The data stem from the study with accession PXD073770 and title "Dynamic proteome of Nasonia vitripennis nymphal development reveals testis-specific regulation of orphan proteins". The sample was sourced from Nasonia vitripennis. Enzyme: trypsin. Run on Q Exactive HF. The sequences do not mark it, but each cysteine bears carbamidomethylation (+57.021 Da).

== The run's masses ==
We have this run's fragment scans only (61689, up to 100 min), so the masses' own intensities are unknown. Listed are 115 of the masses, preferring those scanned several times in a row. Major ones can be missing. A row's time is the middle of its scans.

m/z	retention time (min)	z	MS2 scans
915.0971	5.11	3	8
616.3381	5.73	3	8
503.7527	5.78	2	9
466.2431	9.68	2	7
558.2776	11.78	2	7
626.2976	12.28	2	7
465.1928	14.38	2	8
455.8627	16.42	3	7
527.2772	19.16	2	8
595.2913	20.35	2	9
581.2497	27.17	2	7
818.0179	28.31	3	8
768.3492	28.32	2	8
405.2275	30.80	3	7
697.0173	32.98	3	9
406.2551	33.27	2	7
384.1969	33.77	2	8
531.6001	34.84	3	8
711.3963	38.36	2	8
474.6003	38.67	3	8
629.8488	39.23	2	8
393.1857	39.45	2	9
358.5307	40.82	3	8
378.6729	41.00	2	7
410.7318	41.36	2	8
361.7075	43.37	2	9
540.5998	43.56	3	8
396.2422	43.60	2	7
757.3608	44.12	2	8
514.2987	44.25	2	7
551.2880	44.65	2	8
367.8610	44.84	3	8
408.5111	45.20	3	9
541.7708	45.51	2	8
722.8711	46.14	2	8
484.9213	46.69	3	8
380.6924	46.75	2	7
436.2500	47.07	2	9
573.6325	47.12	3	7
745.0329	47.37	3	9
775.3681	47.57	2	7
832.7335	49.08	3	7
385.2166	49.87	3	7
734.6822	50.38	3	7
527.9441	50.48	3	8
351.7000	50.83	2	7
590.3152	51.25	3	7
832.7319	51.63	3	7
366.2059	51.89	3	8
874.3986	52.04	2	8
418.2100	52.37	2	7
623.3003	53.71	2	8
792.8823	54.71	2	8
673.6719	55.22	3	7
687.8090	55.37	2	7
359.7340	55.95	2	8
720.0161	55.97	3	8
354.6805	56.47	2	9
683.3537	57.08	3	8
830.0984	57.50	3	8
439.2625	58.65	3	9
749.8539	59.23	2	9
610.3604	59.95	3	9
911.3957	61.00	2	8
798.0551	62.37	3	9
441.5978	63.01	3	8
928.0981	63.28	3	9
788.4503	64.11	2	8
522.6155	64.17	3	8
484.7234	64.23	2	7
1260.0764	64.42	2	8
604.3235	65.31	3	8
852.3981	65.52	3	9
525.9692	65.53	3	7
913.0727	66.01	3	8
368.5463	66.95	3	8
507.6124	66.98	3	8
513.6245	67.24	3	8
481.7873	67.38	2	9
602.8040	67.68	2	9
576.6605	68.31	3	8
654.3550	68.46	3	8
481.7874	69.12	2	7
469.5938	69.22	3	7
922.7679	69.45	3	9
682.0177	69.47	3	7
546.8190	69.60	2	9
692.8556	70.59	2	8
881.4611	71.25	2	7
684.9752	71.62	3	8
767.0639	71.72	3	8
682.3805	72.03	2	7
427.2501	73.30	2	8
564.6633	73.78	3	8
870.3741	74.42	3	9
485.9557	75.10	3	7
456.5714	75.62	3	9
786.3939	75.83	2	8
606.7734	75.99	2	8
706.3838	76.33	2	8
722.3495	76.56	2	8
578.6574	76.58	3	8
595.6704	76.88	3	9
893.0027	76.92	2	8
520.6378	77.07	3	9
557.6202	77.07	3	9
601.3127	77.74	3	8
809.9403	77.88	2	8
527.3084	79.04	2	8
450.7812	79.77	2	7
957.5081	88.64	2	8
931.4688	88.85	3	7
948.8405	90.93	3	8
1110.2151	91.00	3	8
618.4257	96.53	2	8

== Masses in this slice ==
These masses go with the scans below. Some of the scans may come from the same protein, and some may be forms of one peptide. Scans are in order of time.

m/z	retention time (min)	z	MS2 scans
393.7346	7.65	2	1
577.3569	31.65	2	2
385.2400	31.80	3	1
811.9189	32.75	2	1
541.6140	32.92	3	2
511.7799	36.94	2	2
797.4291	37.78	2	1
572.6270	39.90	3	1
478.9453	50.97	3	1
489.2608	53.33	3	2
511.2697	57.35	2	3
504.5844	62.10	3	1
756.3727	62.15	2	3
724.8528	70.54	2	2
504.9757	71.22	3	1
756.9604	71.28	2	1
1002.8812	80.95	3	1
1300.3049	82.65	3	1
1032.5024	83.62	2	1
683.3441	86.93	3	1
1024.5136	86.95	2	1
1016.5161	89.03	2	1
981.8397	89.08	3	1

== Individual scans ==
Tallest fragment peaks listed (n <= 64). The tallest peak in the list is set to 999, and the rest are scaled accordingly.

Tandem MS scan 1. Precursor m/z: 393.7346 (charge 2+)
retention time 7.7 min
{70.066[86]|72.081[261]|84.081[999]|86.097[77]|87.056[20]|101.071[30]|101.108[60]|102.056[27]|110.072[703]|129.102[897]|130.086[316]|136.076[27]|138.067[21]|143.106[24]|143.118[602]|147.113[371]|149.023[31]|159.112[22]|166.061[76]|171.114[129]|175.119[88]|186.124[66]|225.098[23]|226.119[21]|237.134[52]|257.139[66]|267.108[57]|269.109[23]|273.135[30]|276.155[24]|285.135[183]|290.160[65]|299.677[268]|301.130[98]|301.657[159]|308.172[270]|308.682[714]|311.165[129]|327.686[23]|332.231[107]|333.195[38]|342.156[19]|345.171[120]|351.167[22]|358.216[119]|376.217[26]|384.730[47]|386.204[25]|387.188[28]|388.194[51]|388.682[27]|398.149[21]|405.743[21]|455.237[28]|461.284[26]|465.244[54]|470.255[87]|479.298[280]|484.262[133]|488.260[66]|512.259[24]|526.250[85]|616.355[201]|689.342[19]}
Possible identities:
* AVHFGKK (99%)
Peak identities: 84.081 = K-17 immonium; 129.102 = y1-18; 308.682 = y5^2; 110.072 = H immonium; 143.118 = a2; 147.113 = y1; 130.086 = y1-17; 479.298 = y4; 308.172 = b3; 72.081 = V immonium; 616.355 = y5; 285.135 = internal-HF; 171.114 = b2; 358.216 = y6^2; 332.231 = y3; 470.255 = internal-HFGK; 186.124 = internal-GK; 257.139 = internal-HF-28; 290.160 = b3-18; 101.108 = K immonium; 237.134 = internal-VH; 384.730 = p-18^2; 333.195 = internal-FGK; 455.237 = b4; 461.284 = y4-18; 512.259 = b5; 342.156 = internal-HFG

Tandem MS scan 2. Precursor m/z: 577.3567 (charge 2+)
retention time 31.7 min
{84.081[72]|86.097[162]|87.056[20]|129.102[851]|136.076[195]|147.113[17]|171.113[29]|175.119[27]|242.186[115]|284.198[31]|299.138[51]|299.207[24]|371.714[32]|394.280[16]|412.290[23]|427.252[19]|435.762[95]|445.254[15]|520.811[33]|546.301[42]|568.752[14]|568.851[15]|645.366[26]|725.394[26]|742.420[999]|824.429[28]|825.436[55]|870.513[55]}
Possible identities:
* LGLKPVTGVNR (99%)
Peak identities: 742.420 = y7; 86.097 = L/I immonium; 242.186 = internal-LK; 435.762 = y8^2; 84.081 = K-17 immonium; 870.513 = y8; 546.301 = y5; 520.811 = y10^2; 371.714 = y7^2; 284.198 = b3; 171.113 = b2; 175.119 = y1; 725.394 = y7-17; 645.366 = y6; 299.207 = internal-GLK; 412.290 = b4; 87.056 = N immonium; 427.252 = y8-17^2; 394.280 = b4-18; 445.254 = y4; 568.851 = p-17^2

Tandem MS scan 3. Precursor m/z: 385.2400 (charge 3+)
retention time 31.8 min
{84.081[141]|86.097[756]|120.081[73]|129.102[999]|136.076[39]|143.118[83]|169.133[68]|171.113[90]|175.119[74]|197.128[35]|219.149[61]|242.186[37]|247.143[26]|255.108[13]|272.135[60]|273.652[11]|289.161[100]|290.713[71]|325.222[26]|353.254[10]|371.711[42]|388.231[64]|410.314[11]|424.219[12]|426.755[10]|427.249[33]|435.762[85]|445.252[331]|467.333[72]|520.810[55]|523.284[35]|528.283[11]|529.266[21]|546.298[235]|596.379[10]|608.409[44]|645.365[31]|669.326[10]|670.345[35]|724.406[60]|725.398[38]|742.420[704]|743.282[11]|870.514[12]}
The same neutral mass as scan 2, in a different charge state and at about the same time. Shared peaks include that scan's y4, y5, y6, y7, y7^2, y8, y8^2 and y10^2.
Possible identities:
* LGLKPVTGVNR (99%)
Peak identities: 86.097 = L/I immonium; 742.420 = y7; 445.252 = y4; 546.298 = y5; 84.081 = K-17 immonium; 289.161 = y2; 171.113 = b2; 435.762 = y8^2; 143.118 = a2; 175.119 = y1; 169.133 = internal-PV-28; 388.231 = y3; 724.406 = y7-18; 272.135 = y2-17; 520.810 = y10^2; 608.409 = b6; 371.711 = y7^2; 725.398 = y7-17; 242.186 = internal-LK; 197.128 = internal-PV; 427.249 = y8-17^2; 645.365 = y6; 325.222 = internal-KPV; 529.266 = y5-17; 870.514 = y8; 273.652 = y5^2; 528.283 = y5-18; 426.755 = y8-18^2

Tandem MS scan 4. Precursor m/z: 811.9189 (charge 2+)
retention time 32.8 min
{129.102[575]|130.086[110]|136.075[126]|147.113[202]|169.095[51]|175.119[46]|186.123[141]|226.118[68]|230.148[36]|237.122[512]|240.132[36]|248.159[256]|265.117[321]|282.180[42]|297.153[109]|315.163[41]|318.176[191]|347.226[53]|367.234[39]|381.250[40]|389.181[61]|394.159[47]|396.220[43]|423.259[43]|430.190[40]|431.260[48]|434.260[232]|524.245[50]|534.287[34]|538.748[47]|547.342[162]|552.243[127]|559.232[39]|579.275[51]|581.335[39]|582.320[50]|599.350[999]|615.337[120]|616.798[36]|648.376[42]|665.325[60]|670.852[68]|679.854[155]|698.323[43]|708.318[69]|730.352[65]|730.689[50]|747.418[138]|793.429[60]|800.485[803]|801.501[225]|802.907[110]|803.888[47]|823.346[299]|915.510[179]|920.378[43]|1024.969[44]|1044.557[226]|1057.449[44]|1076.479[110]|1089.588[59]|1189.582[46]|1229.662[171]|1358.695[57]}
Possible identities:
* TYEGKEDPGVISVTK (99%)
Peak identities: 800.485 = y8; 129.102 = y1-18; 237.122 = a2; 265.117 = b2; 823.346 = b7; 248.159 = y2; 434.260 = y4; 1044.557 = y10; 147.113 = y1; 915.510 = y9; 1229.662 = y12; 547.342 = y5; 679.854 = y13^2; 186.123 = internal-GK; 136.075 = Y immonium; 615.337 = y12^2; 130.086 = y1-17; 1076.479 = b10; 802.907 = p-18^2; 297.153 = internal-EGK-18; 708.318 = b6; 670.852 = y13-18^2; 730.352 = b14-17^2; 1358.695 = y13; 347.226 = y3; 579.275 = b5; 394.159 = b3; 538.748 = b10^2; 1189.582 = b11; 315.163 = internal-EGK; 430.190 = internal-GKED; 367.234 = internal-PGVI; 230.148 = y2-18

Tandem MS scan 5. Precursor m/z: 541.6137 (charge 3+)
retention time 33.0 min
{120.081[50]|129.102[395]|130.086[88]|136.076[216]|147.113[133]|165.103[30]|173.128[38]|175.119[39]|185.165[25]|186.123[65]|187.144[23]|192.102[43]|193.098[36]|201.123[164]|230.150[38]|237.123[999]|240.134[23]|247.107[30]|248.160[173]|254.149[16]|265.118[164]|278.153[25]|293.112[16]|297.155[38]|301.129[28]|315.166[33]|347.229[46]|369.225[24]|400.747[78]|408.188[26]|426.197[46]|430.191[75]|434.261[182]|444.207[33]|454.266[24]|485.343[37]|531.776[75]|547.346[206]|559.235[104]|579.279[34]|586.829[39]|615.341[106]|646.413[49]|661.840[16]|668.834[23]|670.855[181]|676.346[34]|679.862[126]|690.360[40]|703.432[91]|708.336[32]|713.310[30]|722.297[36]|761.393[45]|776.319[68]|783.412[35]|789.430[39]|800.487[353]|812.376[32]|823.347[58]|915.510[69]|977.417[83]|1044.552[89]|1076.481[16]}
Same neutral mass as scan 4, in a different charge state and at about the same time. Recurring here: scan 4's y3, y4, y5, y8, y9, y10, y12^2 and y13^2.
Possible identities:
* TYEGKEDPGVISVTK (99%)
Peak identities: 237.123 = a2; 129.102 = y1-18; 800.487 = y8; 136.076 = Y immonium; 547.346 = y5; 434.261 = y4; 670.855 = y13-18^2; 248.160 = y2; 265.118 = b2; 201.123 = internal-IS; 147.113 = y1; 679.862 = y13^2; 615.341 = y12^2; 703.432 = y7; 1044.552 = y10; 130.086 = y1-17; 977.417 = b9; 400.747 = y8^2; 430.191 = internal-GKED; 915.510 = y9; 186.123 = internal-GK; 823.347 = b7; 646.413 = y6; 347.229 = y3; 761.393 = y14^2; 586.829 = y11^2; 230.150 = y2-18; 173.128 = internal-IS-28; 297.155 = internal-EGK-18; 579.279 = b5; 315.166 = internal-EGK; 444.207 = internal-EGKE; 247.107 = b2-18; 454.266 = internal-PGVIS; 254.149 = internal-PGV; 1076.481 = b10; 293.112 = internal-YE

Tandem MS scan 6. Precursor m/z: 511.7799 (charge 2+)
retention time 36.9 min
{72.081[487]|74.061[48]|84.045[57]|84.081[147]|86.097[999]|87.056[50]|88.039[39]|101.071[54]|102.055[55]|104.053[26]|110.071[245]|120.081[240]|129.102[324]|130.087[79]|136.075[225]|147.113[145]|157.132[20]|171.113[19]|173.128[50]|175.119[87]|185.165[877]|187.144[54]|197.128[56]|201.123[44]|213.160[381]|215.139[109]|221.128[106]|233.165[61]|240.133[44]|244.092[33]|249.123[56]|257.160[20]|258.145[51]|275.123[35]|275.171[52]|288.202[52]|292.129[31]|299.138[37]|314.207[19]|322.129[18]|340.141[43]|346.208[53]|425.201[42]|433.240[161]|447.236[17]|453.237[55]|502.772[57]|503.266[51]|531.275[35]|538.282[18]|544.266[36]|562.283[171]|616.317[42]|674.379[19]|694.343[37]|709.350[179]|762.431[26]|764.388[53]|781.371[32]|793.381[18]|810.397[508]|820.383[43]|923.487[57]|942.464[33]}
Possible identities:
* VLTFESAQK (99%)
Peak identities: 86.097 = L/I immonium; 185.165 = a2; 810.397 = y7; 72.081 = V immonium; 213.160 = b2; 129.102 = y1-18; 120.081 = F immonium; 709.350 = y6; 562.283 = y5; 433.240 = y4; 84.081 = K-17 immonium; 147.113 = y1; 215.139 = internal-LT; 221.128 = internal-TF-28; 130.087 = y1-17; 923.487 = y8; 84.045 = E-18 immonium; 502.772 = p-18^2; 249.123 = internal-TF; 197.128 = internal-LT-18; 453.237 = y8-18^2; 102.055 = E immonium; 101.071 = Q immonium; 187.144 = internal-LT-28; 346.208 = y3; 275.171 = y2; 258.145 = y2-17; 503.266 = p-17^2; 74.061 = T immonium; 544.266 = y5-18; 257.160 = y2-18; 314.207 = b3

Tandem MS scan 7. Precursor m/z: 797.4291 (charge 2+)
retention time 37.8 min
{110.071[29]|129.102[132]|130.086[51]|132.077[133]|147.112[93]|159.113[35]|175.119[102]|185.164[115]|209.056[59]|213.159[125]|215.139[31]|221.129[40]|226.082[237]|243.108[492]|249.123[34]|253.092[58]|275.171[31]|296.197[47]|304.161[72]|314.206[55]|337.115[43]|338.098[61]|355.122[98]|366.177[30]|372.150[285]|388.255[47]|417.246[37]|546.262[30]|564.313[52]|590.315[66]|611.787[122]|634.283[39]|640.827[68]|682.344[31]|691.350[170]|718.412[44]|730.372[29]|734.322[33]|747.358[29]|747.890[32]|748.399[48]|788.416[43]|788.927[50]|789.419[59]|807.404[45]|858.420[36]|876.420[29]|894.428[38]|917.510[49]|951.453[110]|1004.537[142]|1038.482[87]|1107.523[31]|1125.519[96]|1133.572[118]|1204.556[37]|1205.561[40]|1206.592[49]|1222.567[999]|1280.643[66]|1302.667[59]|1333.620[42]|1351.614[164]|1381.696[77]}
Relative to scan 6, the neutral mass is about 571.30 Da heavier. Recurring here: scan 6's b2, b3, y1 and y2. Shifted by that mass: scan 6's y3 to 917.510 (y8 here), y5 to 1133.572 (y10 here), y6 to 1280.643 (y11 here), y7 to 1381.696 (y12 here).
Possible identities:
* VLTFESAQKSDLQK (99%)
Peak identities: 691.350 = y12^2; 1004.537 = b9; 129.102 = y1-18; 213.159 = b2; 1133.572 = y10; 185.164 = a2; 147.112 = y1; 1381.696 = y12; 640.827 = y11^2; 1280.643 = y11; 590.315 = b5; 1302.667 = b12-17; 314.206 = b3; 130.086 = y1-17; 917.510 = y8; 1206.592 = b11; 296.197 = b3-18; 388.255 = y3; 718.412 = y6; 788.416 = p-18^2; 747.890 = y13^2; 275.171 = y2; 682.344 = y12-18^2; 730.372 = b7-18
Probably co-isolated: NQEPSSGSNEFLER (2+, m/z 797.36): 175.119 = y1; 243.108 = b2; 304.161 = y2; 372.150 = b3; 417.246 = y3; 564.313 = y4; 894.428 = y7; 951.453 = y8; 1038.482 = y9; 1125.519 = y10; 1222.567 = y11; 1351.614 = y12

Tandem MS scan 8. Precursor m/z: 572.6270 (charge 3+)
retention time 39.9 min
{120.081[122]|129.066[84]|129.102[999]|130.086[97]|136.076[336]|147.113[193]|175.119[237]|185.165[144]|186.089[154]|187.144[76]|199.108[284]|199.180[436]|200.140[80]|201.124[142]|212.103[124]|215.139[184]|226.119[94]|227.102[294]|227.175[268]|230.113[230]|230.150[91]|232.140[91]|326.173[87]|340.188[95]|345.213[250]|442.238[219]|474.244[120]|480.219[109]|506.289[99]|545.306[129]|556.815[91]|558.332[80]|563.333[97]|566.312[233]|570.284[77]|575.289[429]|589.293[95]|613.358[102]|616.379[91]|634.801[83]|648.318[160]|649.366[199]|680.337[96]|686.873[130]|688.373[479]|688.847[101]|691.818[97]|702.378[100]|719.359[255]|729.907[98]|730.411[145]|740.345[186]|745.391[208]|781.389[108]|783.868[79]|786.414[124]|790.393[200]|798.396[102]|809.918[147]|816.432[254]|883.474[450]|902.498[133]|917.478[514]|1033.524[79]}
Possible identities:
* PELTELDKAASSEPTK (99%)
Peak identities: 129.102 = y1-18; 227.102 = b2; 199.108 = a2; 719.359 = y7; 345.213 = y3; 230.113 = internal-AAS; 745.391 = y14^2; 790.393 = y8; 147.113 = y1; 648.318 = y6; 809.918 = y15^2; 212.103 = internal-AAS-18; 798.396 = b7; 688.847 = y13^2; 130.086 = y1-17; 680.337 = y13-17^2; 340.188 = b3; 230.150 = y2-18; 1033.524 = y10; 570.284 = b5

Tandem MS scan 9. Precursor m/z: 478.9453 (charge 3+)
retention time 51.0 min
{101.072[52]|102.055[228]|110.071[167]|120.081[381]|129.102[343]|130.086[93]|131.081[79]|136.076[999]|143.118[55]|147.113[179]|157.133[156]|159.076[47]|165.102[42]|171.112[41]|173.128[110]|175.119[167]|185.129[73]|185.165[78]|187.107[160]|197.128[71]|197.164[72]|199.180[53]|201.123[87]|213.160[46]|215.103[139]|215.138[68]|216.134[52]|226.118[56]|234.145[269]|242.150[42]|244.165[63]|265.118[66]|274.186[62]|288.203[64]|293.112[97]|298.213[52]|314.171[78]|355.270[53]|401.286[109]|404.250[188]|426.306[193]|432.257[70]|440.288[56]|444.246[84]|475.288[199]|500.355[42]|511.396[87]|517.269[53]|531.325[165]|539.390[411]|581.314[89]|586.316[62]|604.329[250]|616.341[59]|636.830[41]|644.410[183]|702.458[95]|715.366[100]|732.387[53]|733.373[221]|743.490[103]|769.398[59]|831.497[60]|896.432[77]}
Possible identities:
* KLIAIYEEAGISK (99%)
Peak identities: 136.076 = Y immonium; 539.390 = b5; 129.102 = y1-18; 234.145 = y2; 604.329 = y6; 102.055 = E immonium; 733.373 = y7; 475.288 = y5; 426.306 = b4; 404.250 = y4; 147.113 = y1; 157.133 = internal-IA-28; 173.128 = internal-IS-28; 715.366 = y7-18; 293.112 = internal-YE; 702.458 = b6; 130.086 = y1-17; 511.396 = a5; 201.123 = internal-IS; 896.432 = y8; 185.129 = internal-IA; 265.118 = internal-YE-28; 586.316 = y6-18; 831.497 = b7; 143.118 = internal-GI-28; 355.270 = b3; 298.213 = internal-LIA; 216.134 = y2-18; 242.150 = internal-AGI; 171.112 = internal-GI

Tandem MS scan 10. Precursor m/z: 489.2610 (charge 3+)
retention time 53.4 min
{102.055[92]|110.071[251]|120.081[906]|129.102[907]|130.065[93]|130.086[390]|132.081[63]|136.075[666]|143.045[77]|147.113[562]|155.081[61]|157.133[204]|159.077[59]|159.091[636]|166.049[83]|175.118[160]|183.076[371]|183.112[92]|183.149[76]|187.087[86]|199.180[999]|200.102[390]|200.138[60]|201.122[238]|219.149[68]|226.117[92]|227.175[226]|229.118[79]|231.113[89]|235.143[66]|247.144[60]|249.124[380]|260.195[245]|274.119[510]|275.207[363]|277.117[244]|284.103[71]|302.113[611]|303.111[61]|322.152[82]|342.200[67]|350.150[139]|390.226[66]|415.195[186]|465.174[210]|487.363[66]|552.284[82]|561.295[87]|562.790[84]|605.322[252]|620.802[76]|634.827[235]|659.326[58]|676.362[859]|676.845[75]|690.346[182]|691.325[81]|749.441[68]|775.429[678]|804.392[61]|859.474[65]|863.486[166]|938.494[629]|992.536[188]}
Possible identities:
* ILDWYVANTDKK (99%)
Peak identities: 199.180 = a2; 129.102 = y1-18; 676.362 = y6; 775.429 = y7; 136.075 = Y immonium; 159.091 = W immonium; 938.494 = y8; 302.113 = internal-DW; 147.113 = y1; 274.119 = internal-DW-28; 130.086 = y1-17; 275.207 = y2; 605.322 = y5; 201.122 = internal-LD-28; 227.175 = b2; 465.174 = internal-DWY; 415.195 = internal-LDW; 350.150 = internal-WY; 562.790 = y9^2; 322.152 = internal-WY-28; 229.118 = internal-LD; 676.845 = y11^2; 342.200 = b3

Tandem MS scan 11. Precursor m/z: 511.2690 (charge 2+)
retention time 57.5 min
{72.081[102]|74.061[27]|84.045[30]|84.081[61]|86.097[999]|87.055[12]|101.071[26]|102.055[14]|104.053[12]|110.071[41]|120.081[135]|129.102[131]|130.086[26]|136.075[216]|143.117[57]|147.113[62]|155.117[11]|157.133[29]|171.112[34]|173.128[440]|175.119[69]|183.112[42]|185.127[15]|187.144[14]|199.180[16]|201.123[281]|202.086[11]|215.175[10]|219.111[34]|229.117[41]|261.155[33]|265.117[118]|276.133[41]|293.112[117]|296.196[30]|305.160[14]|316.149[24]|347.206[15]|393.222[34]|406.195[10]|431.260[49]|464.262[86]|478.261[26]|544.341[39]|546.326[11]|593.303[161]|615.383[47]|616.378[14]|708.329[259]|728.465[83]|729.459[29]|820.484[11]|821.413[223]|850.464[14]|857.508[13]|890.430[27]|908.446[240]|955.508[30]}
Possible identities:
* ISLDEAAFR (99%)
Peak identities: 86.097 = L/I immonium; 173.128 = a2; 201.123 = b2; 708.329 = y6; 908.446 = y8; 821.413 = y7; 593.303 = y5; 120.081 = F immonium; 464.262 = y4; 175.119 = y1; 183.112 = b2-18; 229.117 = internal-LD; 219.111 = internal-AF; 393.222 = y3; 296.196 = b3-18; 84.045 = E-18 immonium; 890.430 = y8-18; 316.149 = internal-SLD; 305.160 = y2-17; 102.055 = E immonium
Probably co-isolated: YELAIGLNK (2+, m/z 510.79): 147.113 = y1; 261.155 = y2; 293.112 = b2; 406.195 = b3; 431.260 = y4; 544.341 = y5; 615.383 = y6; 728.465 = y7; 857.508 = y8

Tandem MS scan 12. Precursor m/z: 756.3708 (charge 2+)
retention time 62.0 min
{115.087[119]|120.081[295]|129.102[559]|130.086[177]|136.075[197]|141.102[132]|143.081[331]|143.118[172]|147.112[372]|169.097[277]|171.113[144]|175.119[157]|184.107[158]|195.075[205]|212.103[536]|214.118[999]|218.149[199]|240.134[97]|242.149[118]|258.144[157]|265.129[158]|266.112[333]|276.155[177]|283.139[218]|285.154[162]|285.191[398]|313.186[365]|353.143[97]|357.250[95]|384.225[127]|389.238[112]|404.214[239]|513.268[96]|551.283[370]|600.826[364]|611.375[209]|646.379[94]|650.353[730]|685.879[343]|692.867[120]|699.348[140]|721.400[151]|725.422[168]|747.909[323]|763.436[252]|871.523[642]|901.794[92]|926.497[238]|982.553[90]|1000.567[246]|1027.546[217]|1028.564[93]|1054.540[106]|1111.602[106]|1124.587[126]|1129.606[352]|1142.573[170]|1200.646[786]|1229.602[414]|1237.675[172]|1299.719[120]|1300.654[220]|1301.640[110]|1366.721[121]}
Possible identities:
* NPASDTYIVFGEAK (99%)
Peak identities: 650.353 = y6; 129.102 = y1-18; 212.103 = b2; 1229.602 = y11; 147.112 = y1; 551.283 = y5; 266.112 = b3-17; 120.081 = F immonium; 763.436 = y7; 404.214 = y4; 926.497 = y8; 283.139 = b3; 1027.546 = y9; 195.075 = b2-17; 218.149 = y2; 136.075 = Y immonium; 130.086 = y1-17; 1142.573 = y10; 265.129 = b3-18; 184.107 = a2; 699.348 = y13^2; 353.143 = b4-17

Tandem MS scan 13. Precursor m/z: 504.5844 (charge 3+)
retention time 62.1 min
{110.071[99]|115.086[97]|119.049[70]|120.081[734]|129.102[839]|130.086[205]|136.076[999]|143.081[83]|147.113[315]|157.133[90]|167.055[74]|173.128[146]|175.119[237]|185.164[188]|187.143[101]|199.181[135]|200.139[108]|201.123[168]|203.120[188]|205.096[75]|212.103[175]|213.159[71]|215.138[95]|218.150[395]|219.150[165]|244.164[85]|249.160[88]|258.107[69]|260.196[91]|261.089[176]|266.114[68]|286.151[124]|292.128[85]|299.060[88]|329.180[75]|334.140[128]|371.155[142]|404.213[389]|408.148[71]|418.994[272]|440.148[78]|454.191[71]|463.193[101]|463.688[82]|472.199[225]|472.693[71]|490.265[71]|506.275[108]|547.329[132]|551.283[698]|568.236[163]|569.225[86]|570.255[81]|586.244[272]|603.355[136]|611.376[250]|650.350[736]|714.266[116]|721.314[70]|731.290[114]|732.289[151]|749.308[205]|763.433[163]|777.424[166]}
The same neutral mass as scan 12, at another charge and at about the same time. The peaks in common include scan 12's b2, y1, y2, y4, y5, y6 and y7.
Possible identities:
* NPASDTYIVFGEAK (99%)
Peak identities: 136.076 = Y immonium; 129.102 = y1-18; 650.350 = y6; 120.081 = F immonium; 551.283 = y5; 218.150 = y2; 404.213 = y4; 147.113 = y1; 586.244 = b6; 130.086 = y1-17; 749.308 = b7; 185.164 = internal-IV-28; 212.103 = b2; 201.123 = y2-17; 568.236 = b6-18; 763.433 = y7; 732.289 = b7-17; 371.155 = internal-PASD; 334.140 = internal-FGE; 200.139 = y2-18; 569.225 = b6-17; 205.096 = internal-FG; 329.180 = y3-18; 213.159 = internal-IV; 721.314 = a7; 258.107 = internal-GEA; 266.114 = b3-17

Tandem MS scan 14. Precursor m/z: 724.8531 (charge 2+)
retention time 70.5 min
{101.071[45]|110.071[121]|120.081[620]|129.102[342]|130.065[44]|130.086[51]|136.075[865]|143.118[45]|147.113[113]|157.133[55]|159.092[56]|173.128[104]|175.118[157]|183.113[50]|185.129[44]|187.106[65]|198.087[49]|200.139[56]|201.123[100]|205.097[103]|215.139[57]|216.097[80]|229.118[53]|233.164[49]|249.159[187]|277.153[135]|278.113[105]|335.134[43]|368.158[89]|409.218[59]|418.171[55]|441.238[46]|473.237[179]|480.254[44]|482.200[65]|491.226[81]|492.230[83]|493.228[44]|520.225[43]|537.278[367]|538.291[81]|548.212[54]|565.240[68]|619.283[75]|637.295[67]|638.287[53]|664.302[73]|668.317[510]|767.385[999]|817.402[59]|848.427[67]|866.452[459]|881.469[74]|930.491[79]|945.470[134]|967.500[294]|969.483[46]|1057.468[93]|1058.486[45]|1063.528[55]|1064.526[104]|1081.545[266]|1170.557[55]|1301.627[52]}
Possible identities:
* FGYNTVVMGASFR (99%)
Peak identities: 767.385 = y7; 136.075 = Y immonium; 120.081 = F immonium; 668.317 = y6; 866.452 = y8; 537.278 = y5; 967.500 = y9; 1081.545 = y10; 175.118 = y1; 278.113 = internal-YN; 1064.526 = y10-17; 173.128 = internal-TV-28; 205.097 = b2; 201.123 = internal-TV; 368.158 = b3; 216.097 = internal-NT; 664.302 = b6-18; 565.240 = b5-18; 482.200 = b4; 409.218 = y3; 1063.528 = y10-18; 1301.627 = y12; 183.113 = internal-TV-18; 198.087 = internal-NT-18; 480.254 = y4; 335.134 = internal-GYN

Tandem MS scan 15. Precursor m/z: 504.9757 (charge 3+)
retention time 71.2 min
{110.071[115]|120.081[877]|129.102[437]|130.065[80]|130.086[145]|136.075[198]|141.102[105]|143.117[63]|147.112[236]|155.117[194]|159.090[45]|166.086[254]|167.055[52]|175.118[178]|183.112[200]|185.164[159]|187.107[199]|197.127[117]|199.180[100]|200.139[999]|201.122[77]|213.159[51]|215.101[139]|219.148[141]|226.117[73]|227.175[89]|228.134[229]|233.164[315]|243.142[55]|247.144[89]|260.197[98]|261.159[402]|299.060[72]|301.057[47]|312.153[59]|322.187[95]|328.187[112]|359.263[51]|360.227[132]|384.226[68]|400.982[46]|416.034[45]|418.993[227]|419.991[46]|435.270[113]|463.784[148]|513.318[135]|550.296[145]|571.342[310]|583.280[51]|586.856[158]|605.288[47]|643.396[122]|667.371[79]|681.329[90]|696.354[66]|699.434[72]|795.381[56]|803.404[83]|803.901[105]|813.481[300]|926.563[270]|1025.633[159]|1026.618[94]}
Possible identities:
* NILFVINKPDVLK (99%)
Peak identities: 200.139 = a2; 120.081 = F immonium; 129.102 = y1-18; 261.159 = internal-LF; 233.164 = internal-LF-28; 571.342 = y5; 813.481 = y7; 926.563 = y8; 147.112 = y1; 228.134 = b2; 187.107 = internal-DV-28; 185.164 = internal-VI-28; 1025.633 = y9; 586.856 = y10^2; 463.784 = y8^2; 130.086 = y1-17; 219.148 = internal-FV-28; 215.101 = internal-DV; 513.318 = y9^2; 360.227 = internal-LFV; 643.396 = y11^2; 328.187 = internal-DVL; 199.180 = internal-IL-28; 260.197 = y2; 227.175 = internal-IL; 247.144 = internal-FV; 699.434 = y6; 312.153 = internal-PDV; 213.159 = internal-VI; 359.263 = y3
Probably co-isolated: AKFEELNMDLFR (3+, m/z 504.92): 175.118 = y1; 322.187 = y2; 435.270 = y3; 550.296 = y4; 605.288 = b5; 795.381 = y6

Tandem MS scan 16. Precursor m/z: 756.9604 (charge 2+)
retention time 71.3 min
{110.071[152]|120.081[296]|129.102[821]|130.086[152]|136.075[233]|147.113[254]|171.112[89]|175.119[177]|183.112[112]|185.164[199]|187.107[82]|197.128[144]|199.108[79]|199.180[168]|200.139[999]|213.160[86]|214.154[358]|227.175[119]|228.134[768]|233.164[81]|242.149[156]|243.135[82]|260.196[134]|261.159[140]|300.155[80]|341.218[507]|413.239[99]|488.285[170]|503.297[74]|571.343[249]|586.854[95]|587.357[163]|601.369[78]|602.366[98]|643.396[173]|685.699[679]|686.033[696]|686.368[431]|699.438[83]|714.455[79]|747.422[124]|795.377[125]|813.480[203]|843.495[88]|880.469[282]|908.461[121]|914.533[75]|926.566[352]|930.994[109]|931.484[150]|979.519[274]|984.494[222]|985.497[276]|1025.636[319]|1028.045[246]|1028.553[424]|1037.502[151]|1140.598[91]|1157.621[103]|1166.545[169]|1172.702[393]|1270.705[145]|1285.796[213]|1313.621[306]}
The same neutral mass as scan 15, at another charge and at about the same time. The peaks in common include scan 15's y2, y5, y6, y7, y8, y9, y10^2 and y11^2.
Possible identities:
* NILFVINKPDVLK (99%)
Peak identities: 200.139 = a2; 129.102 = y1-18; 228.134 = b2; 341.218 = b3; 1172.702 = y10; 926.566 = y8; 1025.636 = y9; 120.081 = F immonium; 147.113 = y1; 571.343 = y5; 1285.796 = y11; 813.480 = y7; 643.396 = y11^2; 488.285 = b4; 587.357 = b5; 130.086 = y1-17; 260.196 = y2; 586.854 = y10^2; 699.438 = y6
Probably co-isolated: AKFEELNMDLFR (2+, m/z 756.88): 175.119 = y1; 795.377 = y6; 908.461 = y7; 1037.502 = y8; 1166.545 = y9; 1313.621 = y10

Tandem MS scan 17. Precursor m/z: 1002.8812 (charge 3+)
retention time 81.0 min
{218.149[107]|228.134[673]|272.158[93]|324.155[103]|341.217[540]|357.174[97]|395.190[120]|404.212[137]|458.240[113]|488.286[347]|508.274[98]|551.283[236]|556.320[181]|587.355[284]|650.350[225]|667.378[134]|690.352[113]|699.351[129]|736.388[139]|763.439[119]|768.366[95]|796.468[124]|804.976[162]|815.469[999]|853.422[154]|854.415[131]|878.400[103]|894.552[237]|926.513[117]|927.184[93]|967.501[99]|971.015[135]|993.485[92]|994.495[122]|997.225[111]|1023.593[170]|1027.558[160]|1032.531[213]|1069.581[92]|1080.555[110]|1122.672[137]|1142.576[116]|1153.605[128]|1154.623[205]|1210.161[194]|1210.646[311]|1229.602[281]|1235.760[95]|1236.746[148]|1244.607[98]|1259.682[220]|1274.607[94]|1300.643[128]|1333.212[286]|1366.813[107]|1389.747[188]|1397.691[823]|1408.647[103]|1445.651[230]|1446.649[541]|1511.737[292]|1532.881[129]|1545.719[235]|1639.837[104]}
Possible identities:
* NILFVINKPDVLKNPASDTYIVFGEAK picked at isotope +1 (99%)
Peak identities: 1397.691 = y13; 228.134 = b2; 341.217 = b3; 488.286 = b4; 1511.737 = y14; 1333.212 = y24^2; 587.355 = b5; 1229.602 = y11; 551.283 = y5; 650.350 = y6; 1259.682 = y23^2; 1032.531 = y19^2; 1210.161 = y22^2; 1389.747 = y25^2; 804.976 = b14^2; 1027.558 = y9; 404.212 = y4; 667.378 = internal-PDVLKN; 699.351 = y13^2; 1300.643 = y12; 1153.605 = y21^2; 796.468 = b7-18; 763.439 = y7; 1142.576 = y10; 690.352 = y13-18^2; 1366.813 = b12; 218.149 = y2; 1639.837 = y15

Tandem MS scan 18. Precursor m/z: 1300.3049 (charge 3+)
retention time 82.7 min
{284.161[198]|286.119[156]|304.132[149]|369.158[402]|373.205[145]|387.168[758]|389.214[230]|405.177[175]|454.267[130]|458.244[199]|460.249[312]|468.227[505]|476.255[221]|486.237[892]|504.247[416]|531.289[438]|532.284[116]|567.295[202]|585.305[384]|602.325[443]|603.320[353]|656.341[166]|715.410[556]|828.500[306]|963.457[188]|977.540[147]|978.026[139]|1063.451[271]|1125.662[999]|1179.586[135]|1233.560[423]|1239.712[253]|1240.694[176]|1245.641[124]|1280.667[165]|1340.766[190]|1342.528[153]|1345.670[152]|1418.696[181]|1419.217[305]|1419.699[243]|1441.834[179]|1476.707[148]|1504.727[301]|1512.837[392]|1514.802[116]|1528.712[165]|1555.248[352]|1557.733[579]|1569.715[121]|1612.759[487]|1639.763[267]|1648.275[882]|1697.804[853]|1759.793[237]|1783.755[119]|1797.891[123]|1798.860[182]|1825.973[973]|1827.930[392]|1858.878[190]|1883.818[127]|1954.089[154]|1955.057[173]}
Possible identities:
* AMTTVVADTGDFEAMEQFKPTDATTNPSLILAAANQK picked at isotope +1 (99%)
Peak identities: 1125.662 = y11; 1825.973 = y18; 486.237 = b5-18; 1648.275 = y31^2; 1697.804 = y32^2; 387.168 = b4-18; 715.410 = y7; 1612.759 = y30^2; 602.325 = y6; 531.289 = y5; 504.247 = b5; 1512.837 = y15; 585.305 = b6-18; 603.320 = b6; 1555.248 = y29^2; 460.249 = y4; 828.500 = y8; 1504.727 = y28^2; 1639.763 = b31-18^2; 1239.712 = y12; 389.214 = y3; 476.255 = a5; 1340.766 = y13; 1418.696 = y26^2; 405.177 = b4; 656.341 = b7-18; 1280.667 = y24^2; 286.119 = b3-18; 1954.089 = y19; 304.132 = b3; 977.540 = y19^2; 1797.891 = y34^2

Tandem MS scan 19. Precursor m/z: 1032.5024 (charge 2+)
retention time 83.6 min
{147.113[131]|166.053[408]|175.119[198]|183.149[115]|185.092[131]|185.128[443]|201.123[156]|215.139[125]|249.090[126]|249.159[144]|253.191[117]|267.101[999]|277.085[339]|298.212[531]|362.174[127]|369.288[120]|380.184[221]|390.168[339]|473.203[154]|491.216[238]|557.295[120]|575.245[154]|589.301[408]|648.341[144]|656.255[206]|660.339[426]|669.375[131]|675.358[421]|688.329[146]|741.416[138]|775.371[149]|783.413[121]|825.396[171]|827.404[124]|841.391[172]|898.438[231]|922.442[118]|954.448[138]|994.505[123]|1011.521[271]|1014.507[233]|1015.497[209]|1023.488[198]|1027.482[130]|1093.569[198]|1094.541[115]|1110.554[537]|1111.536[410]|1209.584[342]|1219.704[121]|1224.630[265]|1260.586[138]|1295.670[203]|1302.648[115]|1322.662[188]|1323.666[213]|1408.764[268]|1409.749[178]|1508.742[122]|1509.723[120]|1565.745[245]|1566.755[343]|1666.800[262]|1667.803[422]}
Possible identities:
* ALKNNQNDIVNAIM[Oxidation]ELTM[Oxidation] (90%)
Peak identities: 267.101 = y2; 185.128 = b2; 1667.803 = b15-17; 166.053 = y1; 390.168 = internal-IM[Oxidation]E; 1011.521 = b9; 1408.764 = b13; 1224.630 = b11; 491.216 = y4-18; 898.438 = b8; 380.184 = y3; 656.255 = y5; 1295.670 = b12; 1093.569 = b10-17; 648.341 = b12^2; 669.375 = b6; 362.174 = y3-18; 249.090 = y2-18; 994.505 = b9-17; 783.413 = b7
Probably co-isolated: LALVTGGEIVSTFDAPDMVK (2+, m/z 1032.04): 147.113 = y1; 298.212 = b3; 589.301 = y5; 660.339 = y6; 741.416 = b8; 775.371 = y7; 1023.488 = y9; 1209.584 = y11; 1322.662 = y12; 1565.745 = y15; 1666.800 = y16

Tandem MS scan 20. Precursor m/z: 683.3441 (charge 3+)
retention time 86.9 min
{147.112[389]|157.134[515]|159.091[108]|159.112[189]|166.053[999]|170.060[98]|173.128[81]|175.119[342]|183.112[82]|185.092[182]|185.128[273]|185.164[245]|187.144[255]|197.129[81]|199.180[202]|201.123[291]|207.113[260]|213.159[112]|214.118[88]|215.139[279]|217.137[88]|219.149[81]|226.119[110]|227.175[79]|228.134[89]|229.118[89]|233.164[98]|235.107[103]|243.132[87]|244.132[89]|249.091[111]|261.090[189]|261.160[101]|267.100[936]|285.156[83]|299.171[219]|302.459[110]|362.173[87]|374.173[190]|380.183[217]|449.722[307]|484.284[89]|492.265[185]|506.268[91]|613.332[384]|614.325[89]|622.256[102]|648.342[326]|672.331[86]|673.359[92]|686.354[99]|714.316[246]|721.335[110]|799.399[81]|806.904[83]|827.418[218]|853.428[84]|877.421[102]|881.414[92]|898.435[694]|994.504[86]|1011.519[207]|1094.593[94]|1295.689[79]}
Relative to scan 19, this peptide measures about 15.98 Da lighter. The peaks in common include that scan's b2, b8, b9, b12^2, y1, y2 and y3.
Possible identities:
* ALKNNQNDIVNAIMELTM[Oxidation] (90%)
Peak identities: 166.053 = y1; 267.100 = y2; 898.435 = b8; 157.134 = a2; 648.342 = b12^2; 449.722 = b8^2; 201.123 = internal-DI-28; 215.139 = internal-LT; 185.128 = b2; 187.144 = internal-LT-28; 185.164 = internal-IV-28; 299.171 = internal-NAI; 380.183 = y3; 1011.519 = b9; 374.173 = internal-IME; 261.090 = internal-ME; 213.159 = internal-IV; 249.091 = y2-18; 622.256 = y5-18; 881.414 = b8-17; 506.268 = b9^2; 229.118 = internal-DI; 214.118 = internal-VN; 243.132 = internal-EL; 362.173 = y3-18; 285.156 = internal-VNA; 197.129 = internal-LT-18

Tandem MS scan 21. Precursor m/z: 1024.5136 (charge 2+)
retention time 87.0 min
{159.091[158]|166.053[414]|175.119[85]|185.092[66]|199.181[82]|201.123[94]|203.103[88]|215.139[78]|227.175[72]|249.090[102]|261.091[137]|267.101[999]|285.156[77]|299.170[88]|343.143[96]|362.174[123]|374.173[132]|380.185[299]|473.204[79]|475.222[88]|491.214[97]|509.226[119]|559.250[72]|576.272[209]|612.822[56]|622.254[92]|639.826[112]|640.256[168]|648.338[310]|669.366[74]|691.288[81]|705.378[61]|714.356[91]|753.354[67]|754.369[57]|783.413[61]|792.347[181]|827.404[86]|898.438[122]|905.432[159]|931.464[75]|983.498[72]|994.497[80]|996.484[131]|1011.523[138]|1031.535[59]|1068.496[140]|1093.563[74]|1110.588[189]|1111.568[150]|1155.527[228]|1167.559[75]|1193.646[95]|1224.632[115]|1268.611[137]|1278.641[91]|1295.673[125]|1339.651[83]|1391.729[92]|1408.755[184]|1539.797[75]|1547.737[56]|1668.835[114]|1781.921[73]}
The same neutral mass as scan 20, in a different charge state and at about the same time. Recurring here: that scan's b8, b9, b12^2, y1, y2 and y3.
Possible identities:
* ALKNNQNDIVNAIMELTM[Oxidation] (99%)
Peak identities: 267.101 = y2; 166.053 = y1; 648.338 = b12^2; 380.185 = y3; 576.272 = y5-64; 1110.588 = b10; 1408.755 = b13; 1011.523 = b9; 261.091 = internal-ME; 374.173 = internal-IME; 1295.673 = b12; 362.174 = y3-18; 898.438 = b8; 509.226 = y4; 1224.632 = b11; 1668.835 = b15; 639.826 = b12-17^2; 249.090 = y2-18; 491.214 = y4-18; 1391.729 = b13-17; 622.254 = y5-18; 1278.641 = b12-17; 299.170 = internal-NAI; 475.222 = internal-MELT; 203.103 = y2-64; 994.497 = b9-17; 215.139 = internal-LT; 285.156 = internal-VNA; 1539.797 = b14; 669.366 = b6; 1093.563 = b10-17; 1781.921 = b16; 753.354 = y6; 783.413 = b7; 612.822 = b11^2

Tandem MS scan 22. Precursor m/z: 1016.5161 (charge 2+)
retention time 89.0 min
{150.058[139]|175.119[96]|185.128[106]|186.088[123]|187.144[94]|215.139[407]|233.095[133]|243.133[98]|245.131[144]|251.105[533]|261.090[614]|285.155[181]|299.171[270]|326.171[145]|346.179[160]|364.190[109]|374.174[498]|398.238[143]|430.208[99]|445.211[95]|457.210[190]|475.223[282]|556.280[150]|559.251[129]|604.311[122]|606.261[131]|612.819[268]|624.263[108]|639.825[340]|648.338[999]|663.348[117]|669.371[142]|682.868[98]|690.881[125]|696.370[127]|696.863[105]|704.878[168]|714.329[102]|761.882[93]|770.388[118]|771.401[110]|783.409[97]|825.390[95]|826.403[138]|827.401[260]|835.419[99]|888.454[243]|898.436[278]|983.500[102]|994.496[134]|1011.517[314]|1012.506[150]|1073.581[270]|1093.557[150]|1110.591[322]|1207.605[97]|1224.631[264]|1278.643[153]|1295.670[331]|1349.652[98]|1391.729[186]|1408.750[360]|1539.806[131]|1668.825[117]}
Compared with scan 20, this peptide measures about 15.99 Da lighter. Recurring here: scan 20's b2, b8, b9 and b12^2. Moved by the same mass: scan 20's y1 to 150.058, y2 to 251.105, y3 to 364.190.
Possible identities:
* ALKNNQNDIVNAIMELTM (99%)
Peak identities: 648.338 = b12^2; 261.090 = internal-ME; 251.105 = y2; 374.174 = internal-IME; 215.139 = internal-LT; 1408.750 = b13; 639.825 = b12-17^2; 1295.670 = b12; 1110.591 = b10; 1011.517 = b9; 475.223 = y4-18; 898.436 = b8; 299.171 = internal-NAI; 612.819 = b11^2; 1224.631 = b11; 1391.729 = b13-17; 285.155 = internal-VNA; 704.878 = b13^2; 346.179 = y3-18; 1278.643 = b12-17; 1093.557 = b10-17; 245.131 = internal-IM; 398.238 = internal-IVNA; 669.371 = b6; 150.058 = y1; 826.403 = b15-17^2; 994.496 = b9-17; 233.095 = y2-18; 606.261 = y5-18; 1539.806 = b14; 696.370 = b13-17^2; 186.088 = internal-NA; 604.311 = b11-17^2; 1668.825 = b15; 364.190 = y3; 185.128 = b2; 430.208 = internal-NAIM; 243.133 = internal-EL; 1207.605 = b11-17; 783.409 = b7; 445.211 = internal-AIME; 187.144 = internal-LT-28; 761.882 = b14-17^2

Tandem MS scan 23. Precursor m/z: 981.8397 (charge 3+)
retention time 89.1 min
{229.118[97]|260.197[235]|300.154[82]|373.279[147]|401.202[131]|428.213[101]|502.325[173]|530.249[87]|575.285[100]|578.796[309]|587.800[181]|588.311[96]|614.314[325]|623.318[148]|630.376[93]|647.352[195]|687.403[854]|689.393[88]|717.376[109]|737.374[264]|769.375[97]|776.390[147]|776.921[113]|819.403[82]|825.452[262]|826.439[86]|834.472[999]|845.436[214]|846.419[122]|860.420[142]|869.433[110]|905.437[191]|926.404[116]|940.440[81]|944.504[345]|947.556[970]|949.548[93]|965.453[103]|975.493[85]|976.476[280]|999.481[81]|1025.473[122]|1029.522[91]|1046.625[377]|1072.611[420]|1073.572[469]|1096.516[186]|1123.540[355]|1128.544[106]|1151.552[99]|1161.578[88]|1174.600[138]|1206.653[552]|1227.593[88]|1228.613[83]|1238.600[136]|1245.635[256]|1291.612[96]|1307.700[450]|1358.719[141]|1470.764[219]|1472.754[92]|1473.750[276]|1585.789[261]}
Possible identities:
* TGSTLKEQVETALDYTCVLFGQEILK (99%)
Peak identities: 834.472 = y7; 947.556 = y8; 687.403 = y6; 1206.653 = y10; 1307.700 = y11; 1046.625 = y9; 944.504 = b9; 614.314 = b12-18^2; 578.796 = b11-18^2; 1473.750 = b14; 737.374 = b14^2; 1585.789 = y13; 1245.635 = b12; 260.197 = y2; 1470.764 = y12; 845.436 = b8; 587.800 = b11^2; 502.325 = y4; 623.318 = b12^2; 373.279 = y3; 860.420 = b16-18^2; 1358.719 = b13; 1174.600 = b11; 401.202 = internal-VETA; 869.433 = b16^2; 717.376 = b7; 428.213 = internal-GQEI; 229.118 = internal-VE; 630.376 = y5; 1228.613 = b12-17; 300.154 = internal-ALD; 940.440 = b17-18^2

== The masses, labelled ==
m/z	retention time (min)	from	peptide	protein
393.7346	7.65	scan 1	AVHFGKK	Transaldolase (A0A7M7H4K4)
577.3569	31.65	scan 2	LGLKPVTGVNR	NAC-A/B domain-containing protein (A0A7M7G9L8)
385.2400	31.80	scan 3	LGLKPVTGVNR	NAC-A/B domain-containing protein (A0A7M7G9L8)
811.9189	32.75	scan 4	TYEGKEDPGVISVTK	Transaldolase (A0A7M7H4K4)
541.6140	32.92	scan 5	TYEGKEDPGVISVTK	Transaldolase (A0A7M7H4K4)
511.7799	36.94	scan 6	VLTFESAQK	Transaldolase (A0A7M7H4K4)
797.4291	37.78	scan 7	VLTFESAQKSDLQK	Transaldolase (A0A7M7H4K4)
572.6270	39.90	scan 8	PELTELDKAASSEPTK	NAC-A/B domain-containing protein (A0A7M7G9L8)
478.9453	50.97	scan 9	KLIAIYEEAGISK	Transaldolase (A0A7M7H4K4)
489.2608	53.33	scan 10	ILDWYVANTDKK	Transaldolase (A0A7M7H4K4)
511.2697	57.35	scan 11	ISLDEAAFR	Transaldolase (A0A7M7H4K4)
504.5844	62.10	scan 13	NPASDTYIVFGEAK	NAC-A/B domain-containing protein (A0A7M7G9L8)
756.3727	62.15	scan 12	NPASDTYIVFGEAK	NAC-A/B domain-containing protein (A0A7M7G9L8)
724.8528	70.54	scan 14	FGYNTVVMGASFR	Transaldolase (A0A7M7H4K4)
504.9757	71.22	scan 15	NILFVINKPDVLK	NAC-A/B domain-containing protein (A0A7M7G9L8)
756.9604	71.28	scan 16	NILFVINKPDVLK	NAC-A/B domain-containing protein (A0A7M7G9L8)
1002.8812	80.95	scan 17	NILFVINKPDVLKNPASDTYIVFGEAK picked at isotope +1	NAC-A/B domain-containing protein (A0A7M7G9L8)
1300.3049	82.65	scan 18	AMTTVVADTGDFEAMEQFKPTDATTNPSLILAAANQK picked at isotope +1	Transaldolase (A0A7M7H4K4)
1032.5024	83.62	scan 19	ALKNNQNDIVNAIM[Oxidation]ELTM[Oxidation]	NAC-A/B domain-containing protein (A0A7M7G9L8)
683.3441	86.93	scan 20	ALKNNQNDIVNAIMELTM[Oxidation]	NAC-A/B domain-containing protein (A0A7M7G9L8)
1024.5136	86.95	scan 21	ALKNNQNDIVNAIMELTM[Oxidation]	NAC-A/B domain-containing protein (A0A7M7G9L8)
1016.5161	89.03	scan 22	ALKNNQNDIVNAIMELTM	NAC-A/B domain-containing protein (A0A7M7G9L8)
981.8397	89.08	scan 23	TGSTLKEQVETALDYTCVLFGQEILK	Transaldolase (A0A7M7H4K4)

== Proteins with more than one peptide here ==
- Scans 1, 4, 5, 6, 7, 9, 10, 11, 14, 18 and 23: 10 peptides of Transaldolase (100115508, A0A7M7H4K4). These scans cover residues 20-56, 65-97, 124-136, 193-219, 227-239 and 301-323 of its 360 residues.
- Scans 2, 3, 8, 12, 13, 15, 16, 17, 19, 20, 21 and 22: 6 peptides of NAC-A/B domain-containing protein (100114855, A0A7M7G9L8). These scans cover residues 2-17, 78-88, 96-122 and 194-211 of its 211 residues.